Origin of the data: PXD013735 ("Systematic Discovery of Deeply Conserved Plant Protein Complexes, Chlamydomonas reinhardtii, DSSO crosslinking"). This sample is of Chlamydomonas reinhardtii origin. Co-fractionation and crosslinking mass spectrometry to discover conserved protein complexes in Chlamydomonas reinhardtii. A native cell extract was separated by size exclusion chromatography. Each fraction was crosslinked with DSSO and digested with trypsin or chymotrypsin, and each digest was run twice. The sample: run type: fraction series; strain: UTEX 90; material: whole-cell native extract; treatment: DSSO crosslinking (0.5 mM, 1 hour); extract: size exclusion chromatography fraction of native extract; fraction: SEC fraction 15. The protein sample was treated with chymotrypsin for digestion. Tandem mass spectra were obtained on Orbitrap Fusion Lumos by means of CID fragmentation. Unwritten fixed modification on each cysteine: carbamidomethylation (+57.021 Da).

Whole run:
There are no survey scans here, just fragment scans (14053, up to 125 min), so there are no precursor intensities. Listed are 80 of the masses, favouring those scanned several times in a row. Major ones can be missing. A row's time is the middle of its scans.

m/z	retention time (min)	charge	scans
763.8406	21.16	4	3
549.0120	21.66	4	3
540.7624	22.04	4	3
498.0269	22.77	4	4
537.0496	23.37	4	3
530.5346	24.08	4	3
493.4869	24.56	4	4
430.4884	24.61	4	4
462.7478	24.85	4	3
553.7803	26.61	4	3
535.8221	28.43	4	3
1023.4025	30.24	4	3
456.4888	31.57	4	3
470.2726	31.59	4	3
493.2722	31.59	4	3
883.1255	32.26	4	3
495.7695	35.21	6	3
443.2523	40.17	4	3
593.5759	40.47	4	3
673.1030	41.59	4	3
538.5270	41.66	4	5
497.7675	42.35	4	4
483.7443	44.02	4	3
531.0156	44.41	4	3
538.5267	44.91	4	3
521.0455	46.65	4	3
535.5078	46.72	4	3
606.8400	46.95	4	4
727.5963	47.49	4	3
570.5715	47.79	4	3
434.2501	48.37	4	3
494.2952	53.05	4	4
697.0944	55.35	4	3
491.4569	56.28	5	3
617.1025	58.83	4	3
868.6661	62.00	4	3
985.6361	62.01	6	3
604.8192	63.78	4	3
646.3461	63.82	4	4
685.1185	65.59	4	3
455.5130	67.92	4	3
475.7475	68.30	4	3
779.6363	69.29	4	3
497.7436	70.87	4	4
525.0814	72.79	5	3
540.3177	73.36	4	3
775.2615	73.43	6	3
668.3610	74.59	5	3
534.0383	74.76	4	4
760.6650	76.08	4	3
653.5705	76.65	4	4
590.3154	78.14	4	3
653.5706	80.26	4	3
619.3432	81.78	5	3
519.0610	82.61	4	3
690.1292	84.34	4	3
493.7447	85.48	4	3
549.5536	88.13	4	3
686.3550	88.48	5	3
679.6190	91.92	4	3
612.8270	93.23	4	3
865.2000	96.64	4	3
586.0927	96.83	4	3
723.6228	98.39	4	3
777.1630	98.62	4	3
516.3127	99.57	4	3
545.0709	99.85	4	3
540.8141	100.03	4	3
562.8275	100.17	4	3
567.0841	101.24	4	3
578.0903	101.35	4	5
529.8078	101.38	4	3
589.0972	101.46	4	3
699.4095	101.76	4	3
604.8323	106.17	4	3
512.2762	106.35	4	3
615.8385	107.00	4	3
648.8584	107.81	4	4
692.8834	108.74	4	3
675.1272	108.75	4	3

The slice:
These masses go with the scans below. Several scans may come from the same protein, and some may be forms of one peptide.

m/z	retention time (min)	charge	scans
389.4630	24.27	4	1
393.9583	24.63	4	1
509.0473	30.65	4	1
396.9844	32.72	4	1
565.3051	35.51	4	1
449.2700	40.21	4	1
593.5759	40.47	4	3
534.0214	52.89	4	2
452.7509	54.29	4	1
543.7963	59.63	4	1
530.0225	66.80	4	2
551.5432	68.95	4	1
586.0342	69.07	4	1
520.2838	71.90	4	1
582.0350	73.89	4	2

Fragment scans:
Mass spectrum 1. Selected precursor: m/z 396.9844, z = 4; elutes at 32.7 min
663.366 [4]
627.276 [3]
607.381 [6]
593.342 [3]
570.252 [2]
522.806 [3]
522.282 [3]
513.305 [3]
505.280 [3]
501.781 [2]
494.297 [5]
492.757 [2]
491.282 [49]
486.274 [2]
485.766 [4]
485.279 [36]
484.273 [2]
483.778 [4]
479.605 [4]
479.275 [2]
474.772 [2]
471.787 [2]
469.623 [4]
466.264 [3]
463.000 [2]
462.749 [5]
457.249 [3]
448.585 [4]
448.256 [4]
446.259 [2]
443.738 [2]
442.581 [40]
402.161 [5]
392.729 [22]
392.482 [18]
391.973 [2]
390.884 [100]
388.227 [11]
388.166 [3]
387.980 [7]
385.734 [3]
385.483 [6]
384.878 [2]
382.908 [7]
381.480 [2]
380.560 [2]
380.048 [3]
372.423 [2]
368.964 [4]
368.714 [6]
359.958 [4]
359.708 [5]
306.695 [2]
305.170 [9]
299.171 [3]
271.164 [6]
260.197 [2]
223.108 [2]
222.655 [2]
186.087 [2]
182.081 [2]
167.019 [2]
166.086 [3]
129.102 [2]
Interpreted peaks:
m/z 260.197: y(2) +KL
m/z 446.259: y(4) +AD
m/z 522.806: y(9)²⁺
m/z 271.164: b(4)²⁺
m/z 457.249: b(7)²⁺ +TRD
m/z 305.170: b(7)³⁺
m/z 380.560: b(9)³⁺ +IL
m/z 663.366: b(11)²⁺ +AD
m/z 442.581: b(11)³⁺
m/z 485.279: b(12)³⁺ +K
m/z 505.280: b(8)-NH3²⁺
m/z 392.482: prec-H2O⁴⁺
m/z 392.729: prec-NH3⁴⁺
Peptide: RLRDTRDILADKL 0.85; alternatively another sequence or form 0.15

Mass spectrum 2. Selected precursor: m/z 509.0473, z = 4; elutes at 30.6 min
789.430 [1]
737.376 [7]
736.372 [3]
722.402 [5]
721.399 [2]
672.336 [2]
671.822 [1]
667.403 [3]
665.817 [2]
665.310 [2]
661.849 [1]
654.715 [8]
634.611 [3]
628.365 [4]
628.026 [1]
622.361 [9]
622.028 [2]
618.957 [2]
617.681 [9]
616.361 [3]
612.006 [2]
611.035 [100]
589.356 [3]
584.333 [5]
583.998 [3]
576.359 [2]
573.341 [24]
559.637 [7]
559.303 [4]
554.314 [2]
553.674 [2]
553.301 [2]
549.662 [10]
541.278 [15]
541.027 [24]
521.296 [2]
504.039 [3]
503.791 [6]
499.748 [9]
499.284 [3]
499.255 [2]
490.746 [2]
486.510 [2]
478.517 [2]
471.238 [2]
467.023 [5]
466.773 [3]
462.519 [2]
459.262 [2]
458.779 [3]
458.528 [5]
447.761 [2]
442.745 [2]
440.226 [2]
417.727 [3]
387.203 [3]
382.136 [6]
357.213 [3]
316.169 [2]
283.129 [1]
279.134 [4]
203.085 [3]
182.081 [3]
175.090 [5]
Interpreted peaks:
m/z 589.356: y(11)²⁺
m/z 667.403: y(13)²⁺ +GV
m/z 549.662: y(16)³⁺ +GQK
m/z 573.341: y(17)³⁺ +A
m/z 611.035: y(18)³⁺ +I
m/z 458.528: y(18)⁴⁺
m/z 654.715: y(19)³⁺ +M
m/z 203.085: b(2) +AM
m/z 316.169: b(3) +I
m/z 387.203: b(4) +A
m/z 175.090: a(2)
m/z 357.213: int(GVVT)
m/z 458.779: y(18)⁴⁺+i
Peptide: AMIAGQKGVVTRSKKAIAGF 0.90

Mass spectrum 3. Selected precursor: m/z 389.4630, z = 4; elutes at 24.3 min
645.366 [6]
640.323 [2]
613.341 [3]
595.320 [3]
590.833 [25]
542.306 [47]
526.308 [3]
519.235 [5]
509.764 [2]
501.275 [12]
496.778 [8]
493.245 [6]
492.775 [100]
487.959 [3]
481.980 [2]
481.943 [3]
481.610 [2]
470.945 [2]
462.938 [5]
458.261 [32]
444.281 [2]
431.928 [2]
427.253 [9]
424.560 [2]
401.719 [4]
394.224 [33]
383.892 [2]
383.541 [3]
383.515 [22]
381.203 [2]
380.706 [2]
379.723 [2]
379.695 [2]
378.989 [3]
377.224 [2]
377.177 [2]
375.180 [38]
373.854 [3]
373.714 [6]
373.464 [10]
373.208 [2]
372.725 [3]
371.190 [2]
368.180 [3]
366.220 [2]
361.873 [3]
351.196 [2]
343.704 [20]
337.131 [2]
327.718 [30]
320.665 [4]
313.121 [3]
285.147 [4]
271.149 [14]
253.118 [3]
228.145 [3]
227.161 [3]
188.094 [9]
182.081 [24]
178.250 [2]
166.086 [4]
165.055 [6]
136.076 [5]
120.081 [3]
Interpreted peaks:
m/z 351.196: y(5)²⁺
m/z 401.719: y(6)²⁺ +T
m/z 458.261: y(7)²⁺ +I
m/z 542.306: y(9)²⁺ +PA
m/z 361.873: y(9)³⁺
m/z 590.833: y(10)²⁺ +P
m/z 394.224: y(10)³⁺
m/z 228.145: b(2) +RA
m/z 375.180: b(3) +M[Oxidation]
m/z 188.094: b(3)²⁺
m/z 285.147: b(5)²⁺ +PP
m/z 640.323: b(6) +A
m/z 320.665: b(6)²⁺
m/z 373.464: prec-CH4SO⁴⁺
m/z 373.714: prec-CH4SO⁴⁺+i
Peptide: RAM[Oxidation]PPAITPSRRW 0.99

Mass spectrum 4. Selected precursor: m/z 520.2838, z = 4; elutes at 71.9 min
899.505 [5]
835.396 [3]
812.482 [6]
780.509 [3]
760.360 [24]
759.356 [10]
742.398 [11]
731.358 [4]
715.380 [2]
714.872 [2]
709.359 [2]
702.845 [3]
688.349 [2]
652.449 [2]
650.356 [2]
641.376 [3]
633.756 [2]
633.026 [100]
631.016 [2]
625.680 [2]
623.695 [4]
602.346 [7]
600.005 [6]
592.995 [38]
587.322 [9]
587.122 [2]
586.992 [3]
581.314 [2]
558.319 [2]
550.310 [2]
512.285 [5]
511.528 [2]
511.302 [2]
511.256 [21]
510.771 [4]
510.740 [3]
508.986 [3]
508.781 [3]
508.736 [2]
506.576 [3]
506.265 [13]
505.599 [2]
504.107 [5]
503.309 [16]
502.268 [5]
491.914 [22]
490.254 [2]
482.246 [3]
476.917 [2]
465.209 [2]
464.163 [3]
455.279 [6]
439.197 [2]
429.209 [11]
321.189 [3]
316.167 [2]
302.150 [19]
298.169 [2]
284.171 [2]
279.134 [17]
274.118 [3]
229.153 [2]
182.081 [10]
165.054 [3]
Interpreted peaks:
m/z 302.150: y(2) +PW
m/z 742.398: y(12)²⁺
m/z 482.246: b(5)
m/z 298.169: b(6)²⁺ +L
m/z 550.310: b(15)³⁺
m/z 592.995: b(16)³⁺ +Q
Peptide: RGPNGLDLNKLKNDIQPW 0.60; alternatively another sequence or form 0.40

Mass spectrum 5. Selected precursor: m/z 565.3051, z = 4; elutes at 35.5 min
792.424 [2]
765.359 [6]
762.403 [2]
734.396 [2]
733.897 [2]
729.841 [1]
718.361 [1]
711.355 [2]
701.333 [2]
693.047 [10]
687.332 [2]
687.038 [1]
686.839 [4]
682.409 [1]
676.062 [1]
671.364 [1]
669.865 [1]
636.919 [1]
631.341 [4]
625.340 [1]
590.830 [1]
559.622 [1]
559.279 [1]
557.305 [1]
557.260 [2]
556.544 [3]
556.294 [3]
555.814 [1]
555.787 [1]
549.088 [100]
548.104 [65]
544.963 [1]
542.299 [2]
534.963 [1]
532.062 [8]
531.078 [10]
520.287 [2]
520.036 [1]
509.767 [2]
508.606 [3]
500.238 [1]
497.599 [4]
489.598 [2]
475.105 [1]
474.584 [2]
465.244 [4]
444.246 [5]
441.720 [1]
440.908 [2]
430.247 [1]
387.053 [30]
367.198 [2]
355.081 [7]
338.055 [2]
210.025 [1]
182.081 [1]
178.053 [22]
Interpreted peaks:
m/z 182.081: y(1) +Y
m/z 367.198: y(3) +GK
m/z 792.424: y(8)
m/z 590.830: b(11)²⁺
m/z 669.865: b(13)²⁺ +SA
m/z 733.897: b(14)²⁺ +Q
m/z 489.598: b(14)³⁺
m/z 762.403: b(15)²⁺ +G
m/z 508.606: b(15)³⁺
m/z 631.341: b(19)³⁺
m/z 693.047: b(21)³⁺ +GK
m/z 625.340: b(12)-H2O²⁺
m/z 734.396: b(14)²⁺+i
Peptide: VRDQRLGANVASAQGPTGLGKY 0.90

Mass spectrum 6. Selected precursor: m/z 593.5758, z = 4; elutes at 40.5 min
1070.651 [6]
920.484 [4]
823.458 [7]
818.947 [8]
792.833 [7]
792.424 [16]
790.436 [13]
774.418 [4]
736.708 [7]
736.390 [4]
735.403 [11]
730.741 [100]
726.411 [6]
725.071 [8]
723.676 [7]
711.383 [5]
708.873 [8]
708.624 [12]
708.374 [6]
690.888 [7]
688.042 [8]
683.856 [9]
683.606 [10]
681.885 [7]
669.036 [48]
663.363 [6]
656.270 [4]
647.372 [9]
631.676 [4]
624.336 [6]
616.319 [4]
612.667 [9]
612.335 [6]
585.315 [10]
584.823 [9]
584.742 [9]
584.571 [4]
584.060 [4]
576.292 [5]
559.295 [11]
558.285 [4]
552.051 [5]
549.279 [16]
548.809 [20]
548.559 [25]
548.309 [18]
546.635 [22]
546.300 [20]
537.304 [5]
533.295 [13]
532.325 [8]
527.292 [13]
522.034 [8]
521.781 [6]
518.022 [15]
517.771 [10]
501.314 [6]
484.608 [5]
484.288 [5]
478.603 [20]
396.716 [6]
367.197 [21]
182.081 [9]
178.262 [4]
Against scan 5, the neutral mass is about 113.08 Da heavier. Shared peaks include scan 5's y(1), y(3) and y(8). Moved by the same mass, divided by the ion's charge: that scan's b(11)²⁺ to 647.372 (b(12)²⁺ here), b(13)²⁺ to 726.411 (b(14)²⁺ here), b(14)²⁺ to 790.436 (b(15)²⁺ here), b(14)³⁺ to 527.292 (b(15)³⁺ here), b(15)²⁺ to 818.947 (b(16)²⁺ here).
Interpreted peaks:
m/z 182.081: y(1) +Y
m/z 367.197: y(3) +GK
m/z 537.304: y(5) +GL
m/z 735.403: y(7) +PT
m/z 792.424: y(8) +G
m/z 396.716: y(8)²⁺
m/z 920.484: y(9) +Q
m/z 484.288: b(4)
m/z 647.372: b(12)²⁺
m/z 690.888: b(13)²⁺ +S
m/z 726.411: b(14)²⁺ +A
m/z 484.608: b(14)³⁺
m/z 790.436: b(15)²⁺ +Q
m/z 527.292: b(15)³⁺
m/z 818.947: b(16)²⁺ +G
m/z 546.300: b(16)³⁺
m/z 669.036: b(20)³⁺
m/z 688.042: b(21)³⁺ +G
m/z 730.741: b(22)³⁺ +K
m/z 774.418: y(8)-H2O
m/z 616.319: y(13)-NH3²⁺
m/z 681.885: b(13)-H2O²⁺
m/z 546.635: b(16)³⁺+i
Peptide: LVRDQRLGANVASAQGPTGLGKY 0.99

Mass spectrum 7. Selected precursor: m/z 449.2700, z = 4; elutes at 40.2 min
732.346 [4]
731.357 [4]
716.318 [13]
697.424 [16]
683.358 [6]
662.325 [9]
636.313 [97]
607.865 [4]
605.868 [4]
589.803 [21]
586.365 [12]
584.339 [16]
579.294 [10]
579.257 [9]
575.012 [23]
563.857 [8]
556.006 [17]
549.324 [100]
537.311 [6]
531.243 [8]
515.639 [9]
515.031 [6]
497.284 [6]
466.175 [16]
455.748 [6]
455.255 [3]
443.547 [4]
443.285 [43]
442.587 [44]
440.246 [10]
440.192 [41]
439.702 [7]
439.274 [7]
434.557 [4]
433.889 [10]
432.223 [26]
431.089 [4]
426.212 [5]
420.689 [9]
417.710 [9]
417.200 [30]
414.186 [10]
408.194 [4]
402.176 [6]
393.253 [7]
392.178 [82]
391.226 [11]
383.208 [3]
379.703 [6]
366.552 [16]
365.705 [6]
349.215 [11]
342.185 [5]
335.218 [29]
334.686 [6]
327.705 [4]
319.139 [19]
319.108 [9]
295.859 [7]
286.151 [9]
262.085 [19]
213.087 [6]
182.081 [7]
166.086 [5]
Interpreted peaks:
m/z 443.285: y(7)²⁺
m/z 295.859: y(7)³⁺
m/z 549.324: y(9)²⁺ +PD
m/z 366.552: y(9)³⁺
m/z 605.868: y(10)²⁺ +I
m/z 556.006: y(14)³⁺
m/z 575.012: y(15)³⁺ +G
m/z 584.339: b(6)
m/z 697.424: b(7) +I
m/z 349.215: b(7)²⁺
m/z 455.255: b(9)²⁺ +PD
Peptide: AGVEKVIPDIRKRAEL 0.90

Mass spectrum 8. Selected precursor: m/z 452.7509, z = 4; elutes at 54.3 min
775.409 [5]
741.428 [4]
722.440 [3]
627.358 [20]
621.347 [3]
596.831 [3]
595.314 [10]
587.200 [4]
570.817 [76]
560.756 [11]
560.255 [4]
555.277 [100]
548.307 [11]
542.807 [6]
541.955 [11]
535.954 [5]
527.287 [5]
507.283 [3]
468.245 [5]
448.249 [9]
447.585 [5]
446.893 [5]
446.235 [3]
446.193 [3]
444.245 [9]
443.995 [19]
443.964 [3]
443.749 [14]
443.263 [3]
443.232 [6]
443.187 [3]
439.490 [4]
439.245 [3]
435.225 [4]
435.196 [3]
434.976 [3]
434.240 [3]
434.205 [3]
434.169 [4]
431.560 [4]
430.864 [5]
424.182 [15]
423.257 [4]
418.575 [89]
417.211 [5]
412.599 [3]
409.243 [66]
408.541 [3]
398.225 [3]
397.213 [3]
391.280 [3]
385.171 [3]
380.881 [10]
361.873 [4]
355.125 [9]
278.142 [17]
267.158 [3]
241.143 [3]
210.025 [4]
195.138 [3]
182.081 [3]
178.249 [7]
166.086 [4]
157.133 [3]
Interpreted peaks:
m/z 166.086: y(1) +F
m/z 468.245: y(4) +SKS
m/z 555.277: y(5) +S
m/z 278.142: y(5)²⁺
m/z 541.955: y(14)³⁺
m/z 361.873: b(9)³⁺
m/z 570.817: b(10)²⁺ +G
m/z 380.881: b(10)³⁺
m/z 627.358: b(11)²⁺ +I
m/z 418.575: b(11)³⁺
m/z 447.585: b(12)³⁺ +S
m/z 548.307: b(15)³⁺ +SKS
m/z 157.133: a(2)
m/z 448.249: prec-H2O⁴⁺
Peptide: ALPRVRDFQGISSKSF 0.90

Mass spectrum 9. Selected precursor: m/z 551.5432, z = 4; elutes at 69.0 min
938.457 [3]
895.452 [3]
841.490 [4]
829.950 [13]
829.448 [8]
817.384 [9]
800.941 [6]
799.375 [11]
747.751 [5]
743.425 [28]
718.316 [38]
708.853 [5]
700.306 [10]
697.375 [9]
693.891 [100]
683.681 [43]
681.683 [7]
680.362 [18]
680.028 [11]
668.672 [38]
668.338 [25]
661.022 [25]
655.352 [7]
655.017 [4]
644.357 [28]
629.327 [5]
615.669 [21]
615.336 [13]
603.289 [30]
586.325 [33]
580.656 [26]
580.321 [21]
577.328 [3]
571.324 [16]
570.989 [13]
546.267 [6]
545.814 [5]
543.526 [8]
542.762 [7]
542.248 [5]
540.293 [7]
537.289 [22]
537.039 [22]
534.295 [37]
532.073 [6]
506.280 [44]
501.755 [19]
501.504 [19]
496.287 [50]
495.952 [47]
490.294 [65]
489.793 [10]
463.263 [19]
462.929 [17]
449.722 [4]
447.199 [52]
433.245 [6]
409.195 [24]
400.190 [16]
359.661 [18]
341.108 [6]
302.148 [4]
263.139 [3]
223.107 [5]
Interpreted peaks:
m/z 223.107: y(2) +GF
m/z 447.199: y(4) +SH
m/z 546.267: y(5) +V
m/z 603.289: y(6) +G
m/z 302.148: y(6)²⁺
m/z 718.316: y(7) +D
m/z 359.661: y(7)²⁺
m/z 817.384: y(8) +V
m/z 409.195: y(8)²⁺
m/z 644.357: b(11)²⁺
m/z 693.891: b(12)²⁺ +V
m/z 462.929: b(12)³⁺
m/z 743.425: b(13)²⁺ +V
m/z 495.952: b(13)³⁺
m/z 800.941: b(14)²⁺ +D
m/z 534.295: b(14)³⁺
m/z 829.448: b(15)²⁺ +G
m/z 586.325: b(16)³⁺ +V
m/z 615.336: b(17)³⁺ +S
m/z 661.022: b(18)³⁺ +H
m/z 680.028: b(19)³⁺ +G
m/z 700.306: y(7)-H2O
m/z 799.375: y(8)-H2O
m/z 400.190: y(8)-H2O²⁺
m/z 449.722: y(9)-H2O²⁺
m/z 463.263: b(12)³⁺+i
m/z 496.287: b(13)³⁺+i
m/z 615.669: b(17)³⁺+i
m/z 680.362: b(19)³⁺+i
m/z 829.950: b(15)²⁺+i
Peptide: KYLRDIQAEGLVVDGVSHGF 0.90

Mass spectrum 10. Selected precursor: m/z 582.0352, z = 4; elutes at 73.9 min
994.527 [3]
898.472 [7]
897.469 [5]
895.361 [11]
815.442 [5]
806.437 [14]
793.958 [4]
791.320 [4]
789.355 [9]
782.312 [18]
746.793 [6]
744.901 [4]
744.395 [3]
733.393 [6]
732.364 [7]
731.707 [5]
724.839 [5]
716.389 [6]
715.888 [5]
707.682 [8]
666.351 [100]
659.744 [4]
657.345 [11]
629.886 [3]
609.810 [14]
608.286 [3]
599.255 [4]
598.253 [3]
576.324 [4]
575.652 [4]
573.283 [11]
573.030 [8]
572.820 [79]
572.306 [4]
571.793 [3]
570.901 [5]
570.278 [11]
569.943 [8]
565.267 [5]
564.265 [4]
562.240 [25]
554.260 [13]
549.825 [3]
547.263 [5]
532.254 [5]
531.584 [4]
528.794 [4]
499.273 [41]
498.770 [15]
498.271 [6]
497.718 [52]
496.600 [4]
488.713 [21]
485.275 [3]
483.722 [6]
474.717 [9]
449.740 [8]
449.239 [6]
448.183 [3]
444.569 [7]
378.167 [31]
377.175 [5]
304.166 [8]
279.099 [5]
Interpreted peaks:
m/z 733.393: y(6)
m/z 609.810: y(10)²⁺
m/z 666.351: y(11)²⁺ +L
m/z 444.569: y(11)³⁺
m/z 715.888: y(12)²⁺ +V
m/z 744.395: y(13)²⁺ +G
m/z 496.600: y(13)³⁺
m/z 573.283: y(15)³⁺ +DD
m/z 608.286: b(5)
m/z 895.361: b(8) +DDG
m/z 448.183: b(8)²⁺
m/z 497.718: b(9)²⁺ +V
m/z 554.260: b(10)²⁺ +L
m/z 531.584: b(14)³⁺
m/z 707.682: b(19)³⁺
m/z 657.345: y(11)-H2O²⁺
m/z 488.713: b(9)-H2O²⁺
m/z 716.389: y(12)²⁺+i
m/z 744.901: y(13)²⁺+i
Peptide: HMLPEDDGVLERAEGTKIEW 0.90

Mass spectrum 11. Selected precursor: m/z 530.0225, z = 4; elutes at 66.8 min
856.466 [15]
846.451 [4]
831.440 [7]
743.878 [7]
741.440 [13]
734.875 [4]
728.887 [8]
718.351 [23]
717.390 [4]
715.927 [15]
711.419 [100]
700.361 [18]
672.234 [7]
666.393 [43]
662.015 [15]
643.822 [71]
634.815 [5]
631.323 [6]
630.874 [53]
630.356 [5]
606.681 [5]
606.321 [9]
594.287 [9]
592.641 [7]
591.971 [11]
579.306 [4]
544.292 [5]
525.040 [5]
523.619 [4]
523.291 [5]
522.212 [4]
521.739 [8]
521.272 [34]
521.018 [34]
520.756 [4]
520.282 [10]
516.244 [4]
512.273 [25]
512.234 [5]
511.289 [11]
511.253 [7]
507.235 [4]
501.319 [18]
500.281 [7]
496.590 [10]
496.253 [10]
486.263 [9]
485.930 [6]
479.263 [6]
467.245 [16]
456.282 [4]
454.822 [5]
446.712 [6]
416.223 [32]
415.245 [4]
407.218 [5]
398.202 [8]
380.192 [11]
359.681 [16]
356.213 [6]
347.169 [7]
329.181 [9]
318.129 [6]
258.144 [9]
Interpreted peaks:
m/z 500.281: y(4)
m/z 631.323: y(5) +M
m/z 718.351: y(6) +S
m/z 359.681: y(6)²⁺
m/z 831.440: y(7) +L
m/z 416.223: y(7)²⁺
m/z 258.144: b(2) +EK
m/z 846.451: b(7)
m/z 594.287: b(10)²⁺ +DEP
m/z 643.822: b(11)²⁺ +V
m/z 700.361: b(12)²⁺ +L
m/z 467.245: b(12)³⁺
m/z 743.878: b(13)²⁺ +S
m/z 496.253: b(13)³⁺
m/z 591.971: b(15)³⁺ +MR
m/z 662.015: b(17)³⁺ +PL
m/z 407.218: y(7)-H2O²⁺
m/z 634.815: b(11)-H2O²⁺
m/z 734.875: b(13)-H2O²⁺
m/z 496.590: b(13)³⁺+i
Peptide: EKGIDRFDEPVLSMRPLD 0.99

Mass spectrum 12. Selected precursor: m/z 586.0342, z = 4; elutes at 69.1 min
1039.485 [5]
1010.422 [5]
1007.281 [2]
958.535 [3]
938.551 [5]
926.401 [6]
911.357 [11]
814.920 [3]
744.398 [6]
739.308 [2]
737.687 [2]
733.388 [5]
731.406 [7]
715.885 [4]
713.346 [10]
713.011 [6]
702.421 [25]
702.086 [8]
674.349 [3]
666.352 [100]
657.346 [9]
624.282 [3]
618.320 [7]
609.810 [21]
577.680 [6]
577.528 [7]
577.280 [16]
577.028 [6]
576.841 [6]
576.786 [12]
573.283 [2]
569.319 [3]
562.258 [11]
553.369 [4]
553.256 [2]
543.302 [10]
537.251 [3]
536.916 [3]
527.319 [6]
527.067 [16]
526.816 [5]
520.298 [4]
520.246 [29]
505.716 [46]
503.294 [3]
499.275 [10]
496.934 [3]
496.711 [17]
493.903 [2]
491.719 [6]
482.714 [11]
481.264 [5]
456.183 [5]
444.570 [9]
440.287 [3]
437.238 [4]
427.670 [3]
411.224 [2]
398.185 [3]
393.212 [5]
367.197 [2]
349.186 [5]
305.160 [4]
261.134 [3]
Relative to scan 10, the neutral mass is about 16.00 Da heavier. The peaks in common include scan 10's y(6), y(10)²⁺, y(11)²⁺, y(11)³⁺, y(12)²⁺, y(13)²⁺ and y(15)³⁺. Moved by the same mass, divided by the ion's charge: scan 10's b(5) to 624.282, b(8) to 911.357, b(8)²⁺ to 456.183, b(9)²⁺ to 505.716, b(10)²⁺ to 562.258.
Interpreted peaks:
m/z 733.388: y(6)
m/z 367.197: y(6)²⁺
m/z 609.810: y(10)²⁺
m/z 666.352: y(11)²⁺ +L
m/z 444.570: y(11)³⁺
m/z 715.885: y(12)²⁺ +V
m/z 744.398: y(13)²⁺ +G
m/z 573.283: y(15)³⁺ +DD
m/z 398.185: b(3) +HM[Oxidation]L
m/z 624.282: b(5) +PE
m/z 739.308: b(6) +D
m/z 427.670: b(7)²⁺ +D
m/z 911.357: b(8) +G
m/z 456.183: b(8)²⁺
m/z 1010.422: b(9) +V
m/z 505.716: b(9)²⁺
m/z 562.258: b(10)²⁺ +L
m/z 493.903: b(13)³⁺ +ERA
m/z 536.916: b(14)³⁺ +E
m/z 713.011: b(19)³⁺
m/z 657.346: y(11)-H2O²⁺
m/z 496.711: b(9)-H2O²⁺
m/z 553.256: b(10)-H2O²⁺
m/z 537.251: b(14)³⁺+i
m/z 713.346: b(19)³⁺+i
Peptide: HM[Oxidation]LPEDDGVLERAEGTKIEW 0.99

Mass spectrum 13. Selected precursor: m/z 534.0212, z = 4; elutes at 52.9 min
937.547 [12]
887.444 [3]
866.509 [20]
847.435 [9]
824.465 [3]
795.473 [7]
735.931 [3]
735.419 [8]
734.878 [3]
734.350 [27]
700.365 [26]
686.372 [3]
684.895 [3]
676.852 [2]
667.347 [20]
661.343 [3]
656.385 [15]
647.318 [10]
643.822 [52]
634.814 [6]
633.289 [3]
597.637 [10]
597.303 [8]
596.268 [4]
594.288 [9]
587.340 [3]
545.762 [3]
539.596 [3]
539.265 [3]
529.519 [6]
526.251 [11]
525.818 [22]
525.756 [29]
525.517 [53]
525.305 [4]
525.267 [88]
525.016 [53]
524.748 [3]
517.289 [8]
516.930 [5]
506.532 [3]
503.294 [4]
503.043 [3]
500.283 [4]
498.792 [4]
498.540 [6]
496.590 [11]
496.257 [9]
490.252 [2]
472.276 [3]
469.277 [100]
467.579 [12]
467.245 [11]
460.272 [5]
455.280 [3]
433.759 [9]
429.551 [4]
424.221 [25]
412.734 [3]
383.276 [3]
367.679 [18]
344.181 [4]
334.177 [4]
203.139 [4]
Compared with scan 11, the neutral mass is about 15.99 Da heavier. Recurring here: that scan's b(10)²⁺, b(11)²⁺, b(12)²⁺, b(12)³⁺, b(13)³⁺ and y(4). Shifted by that mass, divided by the ion's charge: scan 11's b(15)³⁺ to 597.303, b(17)³⁺ to 667.347, y(5) to 647.318, y(6) to 734.350, y(6)²⁺ to 367.679.
Interpreted peaks:
m/z 344.181: y(3) +PLD
m/z 500.283: y(4) +R
m/z 647.318: y(5) +M[Oxidation]
m/z 734.350: y(6) +S
m/z 367.679: y(6)²⁺
m/z 847.435: y(7) +L
m/z 424.221: y(7)²⁺
m/z 545.762: b(9)²⁺
m/z 594.288: b(10)²⁺ +P
m/z 643.822: b(11)²⁺ +V
m/z 429.551: b(11)³⁺
m/z 700.365: b(12)²⁺ +L
m/z 467.245: b(12)³⁺
m/z 496.257: b(13)³⁺ +S
m/z 597.303: b(15)³⁺ +M[Oxidation]R
m/z 667.347: b(17)³⁺ +PL
m/z 525.267: b(5)-H2O
m/z 526.251: b(5)-NH3
m/z 634.814: b(11)-H2O²⁺
m/z 734.878: b(13)-H2O²⁺
m/z 529.519: prec-H2O⁴⁺
m/z 467.579: b(12)³⁺+i
m/z 496.590: b(13)³⁺+i
m/z 597.637: b(15)³⁺+i
Peptide: EKGIDRFDEPVLSM[Oxidation]RPLD 0.90

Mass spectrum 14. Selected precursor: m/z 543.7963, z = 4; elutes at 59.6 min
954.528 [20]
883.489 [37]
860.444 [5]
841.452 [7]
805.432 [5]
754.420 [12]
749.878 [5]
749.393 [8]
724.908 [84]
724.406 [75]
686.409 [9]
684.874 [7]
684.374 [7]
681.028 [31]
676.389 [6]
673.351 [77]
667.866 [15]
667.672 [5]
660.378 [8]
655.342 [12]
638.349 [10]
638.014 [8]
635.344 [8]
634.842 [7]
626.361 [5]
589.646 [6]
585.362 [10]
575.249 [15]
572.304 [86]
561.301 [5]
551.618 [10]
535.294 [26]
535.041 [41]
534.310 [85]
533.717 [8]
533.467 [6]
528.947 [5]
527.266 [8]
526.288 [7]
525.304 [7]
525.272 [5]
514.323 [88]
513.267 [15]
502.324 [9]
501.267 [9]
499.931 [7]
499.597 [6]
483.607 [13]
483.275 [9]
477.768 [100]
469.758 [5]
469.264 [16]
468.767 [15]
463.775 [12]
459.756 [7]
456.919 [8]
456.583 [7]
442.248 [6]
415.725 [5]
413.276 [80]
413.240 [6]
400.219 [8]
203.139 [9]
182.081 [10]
Interpreted peaks:
m/z 535.294: y(5)
m/z 400.219: b(4)
m/z 883.489: b(17)²⁺
m/z 954.528: b(19)²⁺ +AA
m/z 525.272: b(6)-NH3
m/z 724.406: b(8)-NH3
Peptide: AAKEAAKAERAAQRGQKAAVM[Oxidation] 0.35; alternatively another sequence or form 0.65

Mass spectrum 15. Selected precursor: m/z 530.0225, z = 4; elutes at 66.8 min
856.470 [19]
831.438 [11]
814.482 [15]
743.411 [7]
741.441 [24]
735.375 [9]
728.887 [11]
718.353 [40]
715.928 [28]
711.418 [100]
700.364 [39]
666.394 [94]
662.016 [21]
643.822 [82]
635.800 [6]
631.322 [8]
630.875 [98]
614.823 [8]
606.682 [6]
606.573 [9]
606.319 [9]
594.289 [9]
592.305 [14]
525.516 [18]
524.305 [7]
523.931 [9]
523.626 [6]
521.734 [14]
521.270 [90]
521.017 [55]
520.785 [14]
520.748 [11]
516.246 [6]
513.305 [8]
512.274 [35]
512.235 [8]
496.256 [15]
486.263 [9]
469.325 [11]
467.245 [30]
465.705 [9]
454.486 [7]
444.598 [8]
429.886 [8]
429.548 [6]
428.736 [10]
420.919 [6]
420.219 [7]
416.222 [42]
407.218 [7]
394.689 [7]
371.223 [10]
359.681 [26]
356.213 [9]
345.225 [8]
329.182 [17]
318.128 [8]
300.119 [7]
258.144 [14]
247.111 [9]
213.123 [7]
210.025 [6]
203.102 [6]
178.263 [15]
Same precursor as scan 11 and at about the same time. Recurring here: that scan's b(12)³⁺, b(13)³⁺, b(17)³⁺, y(5), y(6), y(6)²⁺, y(7) and y(7)²⁺.
Interpreted peaks:
m/z 631.322: y(5)
m/z 718.353: y(6) +S
m/z 359.681: y(6)²⁺
m/z 831.438: y(7) +L
m/z 416.222: y(7)²⁺
m/z 258.144: b(2) +EK
m/z 594.289: b(10)²⁺
m/z 643.822: b(11)²⁺ +V
m/z 429.548: b(11)³⁺
m/z 700.364: b(12)²⁺ +L
m/z 467.245: b(12)³⁺
m/z 496.256: b(13)³⁺ +S
m/z 662.016: b(17)³⁺
m/z 407.218: y(7)-H2O²⁺
m/z 525.516: prec-H2O⁴⁺
m/z 429.886: b(11)³⁺+i
Peptide: EKGIDRFDEPVLSMRPLD 0.90

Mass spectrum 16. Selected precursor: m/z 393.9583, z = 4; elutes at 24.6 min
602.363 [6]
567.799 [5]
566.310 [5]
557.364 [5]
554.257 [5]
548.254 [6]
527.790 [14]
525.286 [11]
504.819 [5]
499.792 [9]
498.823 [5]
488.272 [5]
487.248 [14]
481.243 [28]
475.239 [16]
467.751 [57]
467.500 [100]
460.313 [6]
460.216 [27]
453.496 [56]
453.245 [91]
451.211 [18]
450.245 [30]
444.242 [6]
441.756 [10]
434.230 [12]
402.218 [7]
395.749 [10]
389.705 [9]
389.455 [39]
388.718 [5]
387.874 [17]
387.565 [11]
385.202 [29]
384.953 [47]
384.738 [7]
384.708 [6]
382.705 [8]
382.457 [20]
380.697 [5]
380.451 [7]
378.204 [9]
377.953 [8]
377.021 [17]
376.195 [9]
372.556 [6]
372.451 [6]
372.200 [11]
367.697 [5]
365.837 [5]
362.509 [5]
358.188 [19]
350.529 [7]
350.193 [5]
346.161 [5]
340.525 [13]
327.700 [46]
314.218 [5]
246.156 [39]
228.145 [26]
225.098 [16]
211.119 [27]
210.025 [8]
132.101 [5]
Interpreted peaks:
m/z 132.101: y(1) +L
m/z 460.313: y(4) +KVT
m/z 327.700: y(6)²⁺ +GH
m/z 441.756: y(8)²⁺ +LD
m/z 340.525: y(9)³⁺ +H
m/z 567.799: y(10)²⁺ +D
m/z 450.245: y(12)³⁺ +TI
m/z 372.200: y(13)⁴⁺ +H
m/z 225.098: b(2) +SH
m/z 554.257: b(5) +TID
m/z 346.161: b(6)²⁺ +H
m/z 460.216: b(8)²⁺ +LD
m/z 481.243: b(13)³⁺
m/z 451.211: b(8)-H2O²⁺
m/z 548.254: b(10)-H2O²⁺
m/z 389.455: prec-H2O⁴⁺
m/z 389.705: prec-NH3⁴⁺
m/z 372.451: y(13)⁴⁺+i
Peptide: SHTIDHLDGHKVTL 0.99

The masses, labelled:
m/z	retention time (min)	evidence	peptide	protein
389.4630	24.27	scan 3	RAM[Oxidation]PPAITPSRRW	Right handed beta helix domain-containing protein (A0A2K3DCU8)
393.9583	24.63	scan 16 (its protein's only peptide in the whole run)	SHTIDHLDGHKVTL	Uncharacterized protein (A8I6Y0) (rests on one peptide)
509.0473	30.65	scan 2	AMIAGQKGVVTRSKKAIAGF	rpl5
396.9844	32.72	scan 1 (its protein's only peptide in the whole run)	RLRDTRDILADKL	hexokinase (A8JGU7) (rests on one peptide)
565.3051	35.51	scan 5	VRDQRLGANVASAQGPTGLGKY	psbC
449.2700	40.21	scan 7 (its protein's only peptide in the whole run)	AGVEKVIPDIRKRAEL	Amine oxidase domain-containing protein (A8J3K3) (rests on one peptide)
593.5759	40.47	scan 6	LVRDQRLGANVASAQGPTGLGKY	psbC
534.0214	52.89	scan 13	EKGIDRFDEPVLSM[Oxidation]RPLD	psbC
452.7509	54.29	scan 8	ALPRVRDFQGISSKSF	rpl5
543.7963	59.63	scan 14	AAKEAAKAERAAQRGQKAAVM[Oxidation] (only a guess)	-
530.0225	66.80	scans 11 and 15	EKGIDRFDEPVLSMRPLD	psbC
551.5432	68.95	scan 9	KYLRDIQAEGLVVDGVSHGF	Uncharacterized protein (A8J513)
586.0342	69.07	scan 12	HM[Oxidation]LPEDDGVLERAEGTKIEW	Uncharacterized protein (A8J513)
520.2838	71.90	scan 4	RGPNGLDLNKLKNDIQPW (uncertain)	psbC, if the peptide is right
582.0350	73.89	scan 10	HMLPEDDGVLERAEGTKIEW	Uncharacterized protein (A8J513)

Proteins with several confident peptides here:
- Scans 2 and 8: 2 peptides of Large ribosomal subunit protein uL5c (rpl5, Q8HTL1). These scans cover residues 59-78 and 108-123 of its 179 residues.
- Scans 5, 6, 11, 13 and 15: 3 peptides of Photosystem II CP43 reaction center protein (psbC, P10898). These scans cover residues 306-328 and 444-461 of its 461 residues. Scan 4 may belong here too.
- Scans 9, 10 and 12: 2 peptides of Uncharacterized protein (CHLRE_09g416350v5, A8J513). These scans cover residues 130-149 and 171-190 of its 334 residues.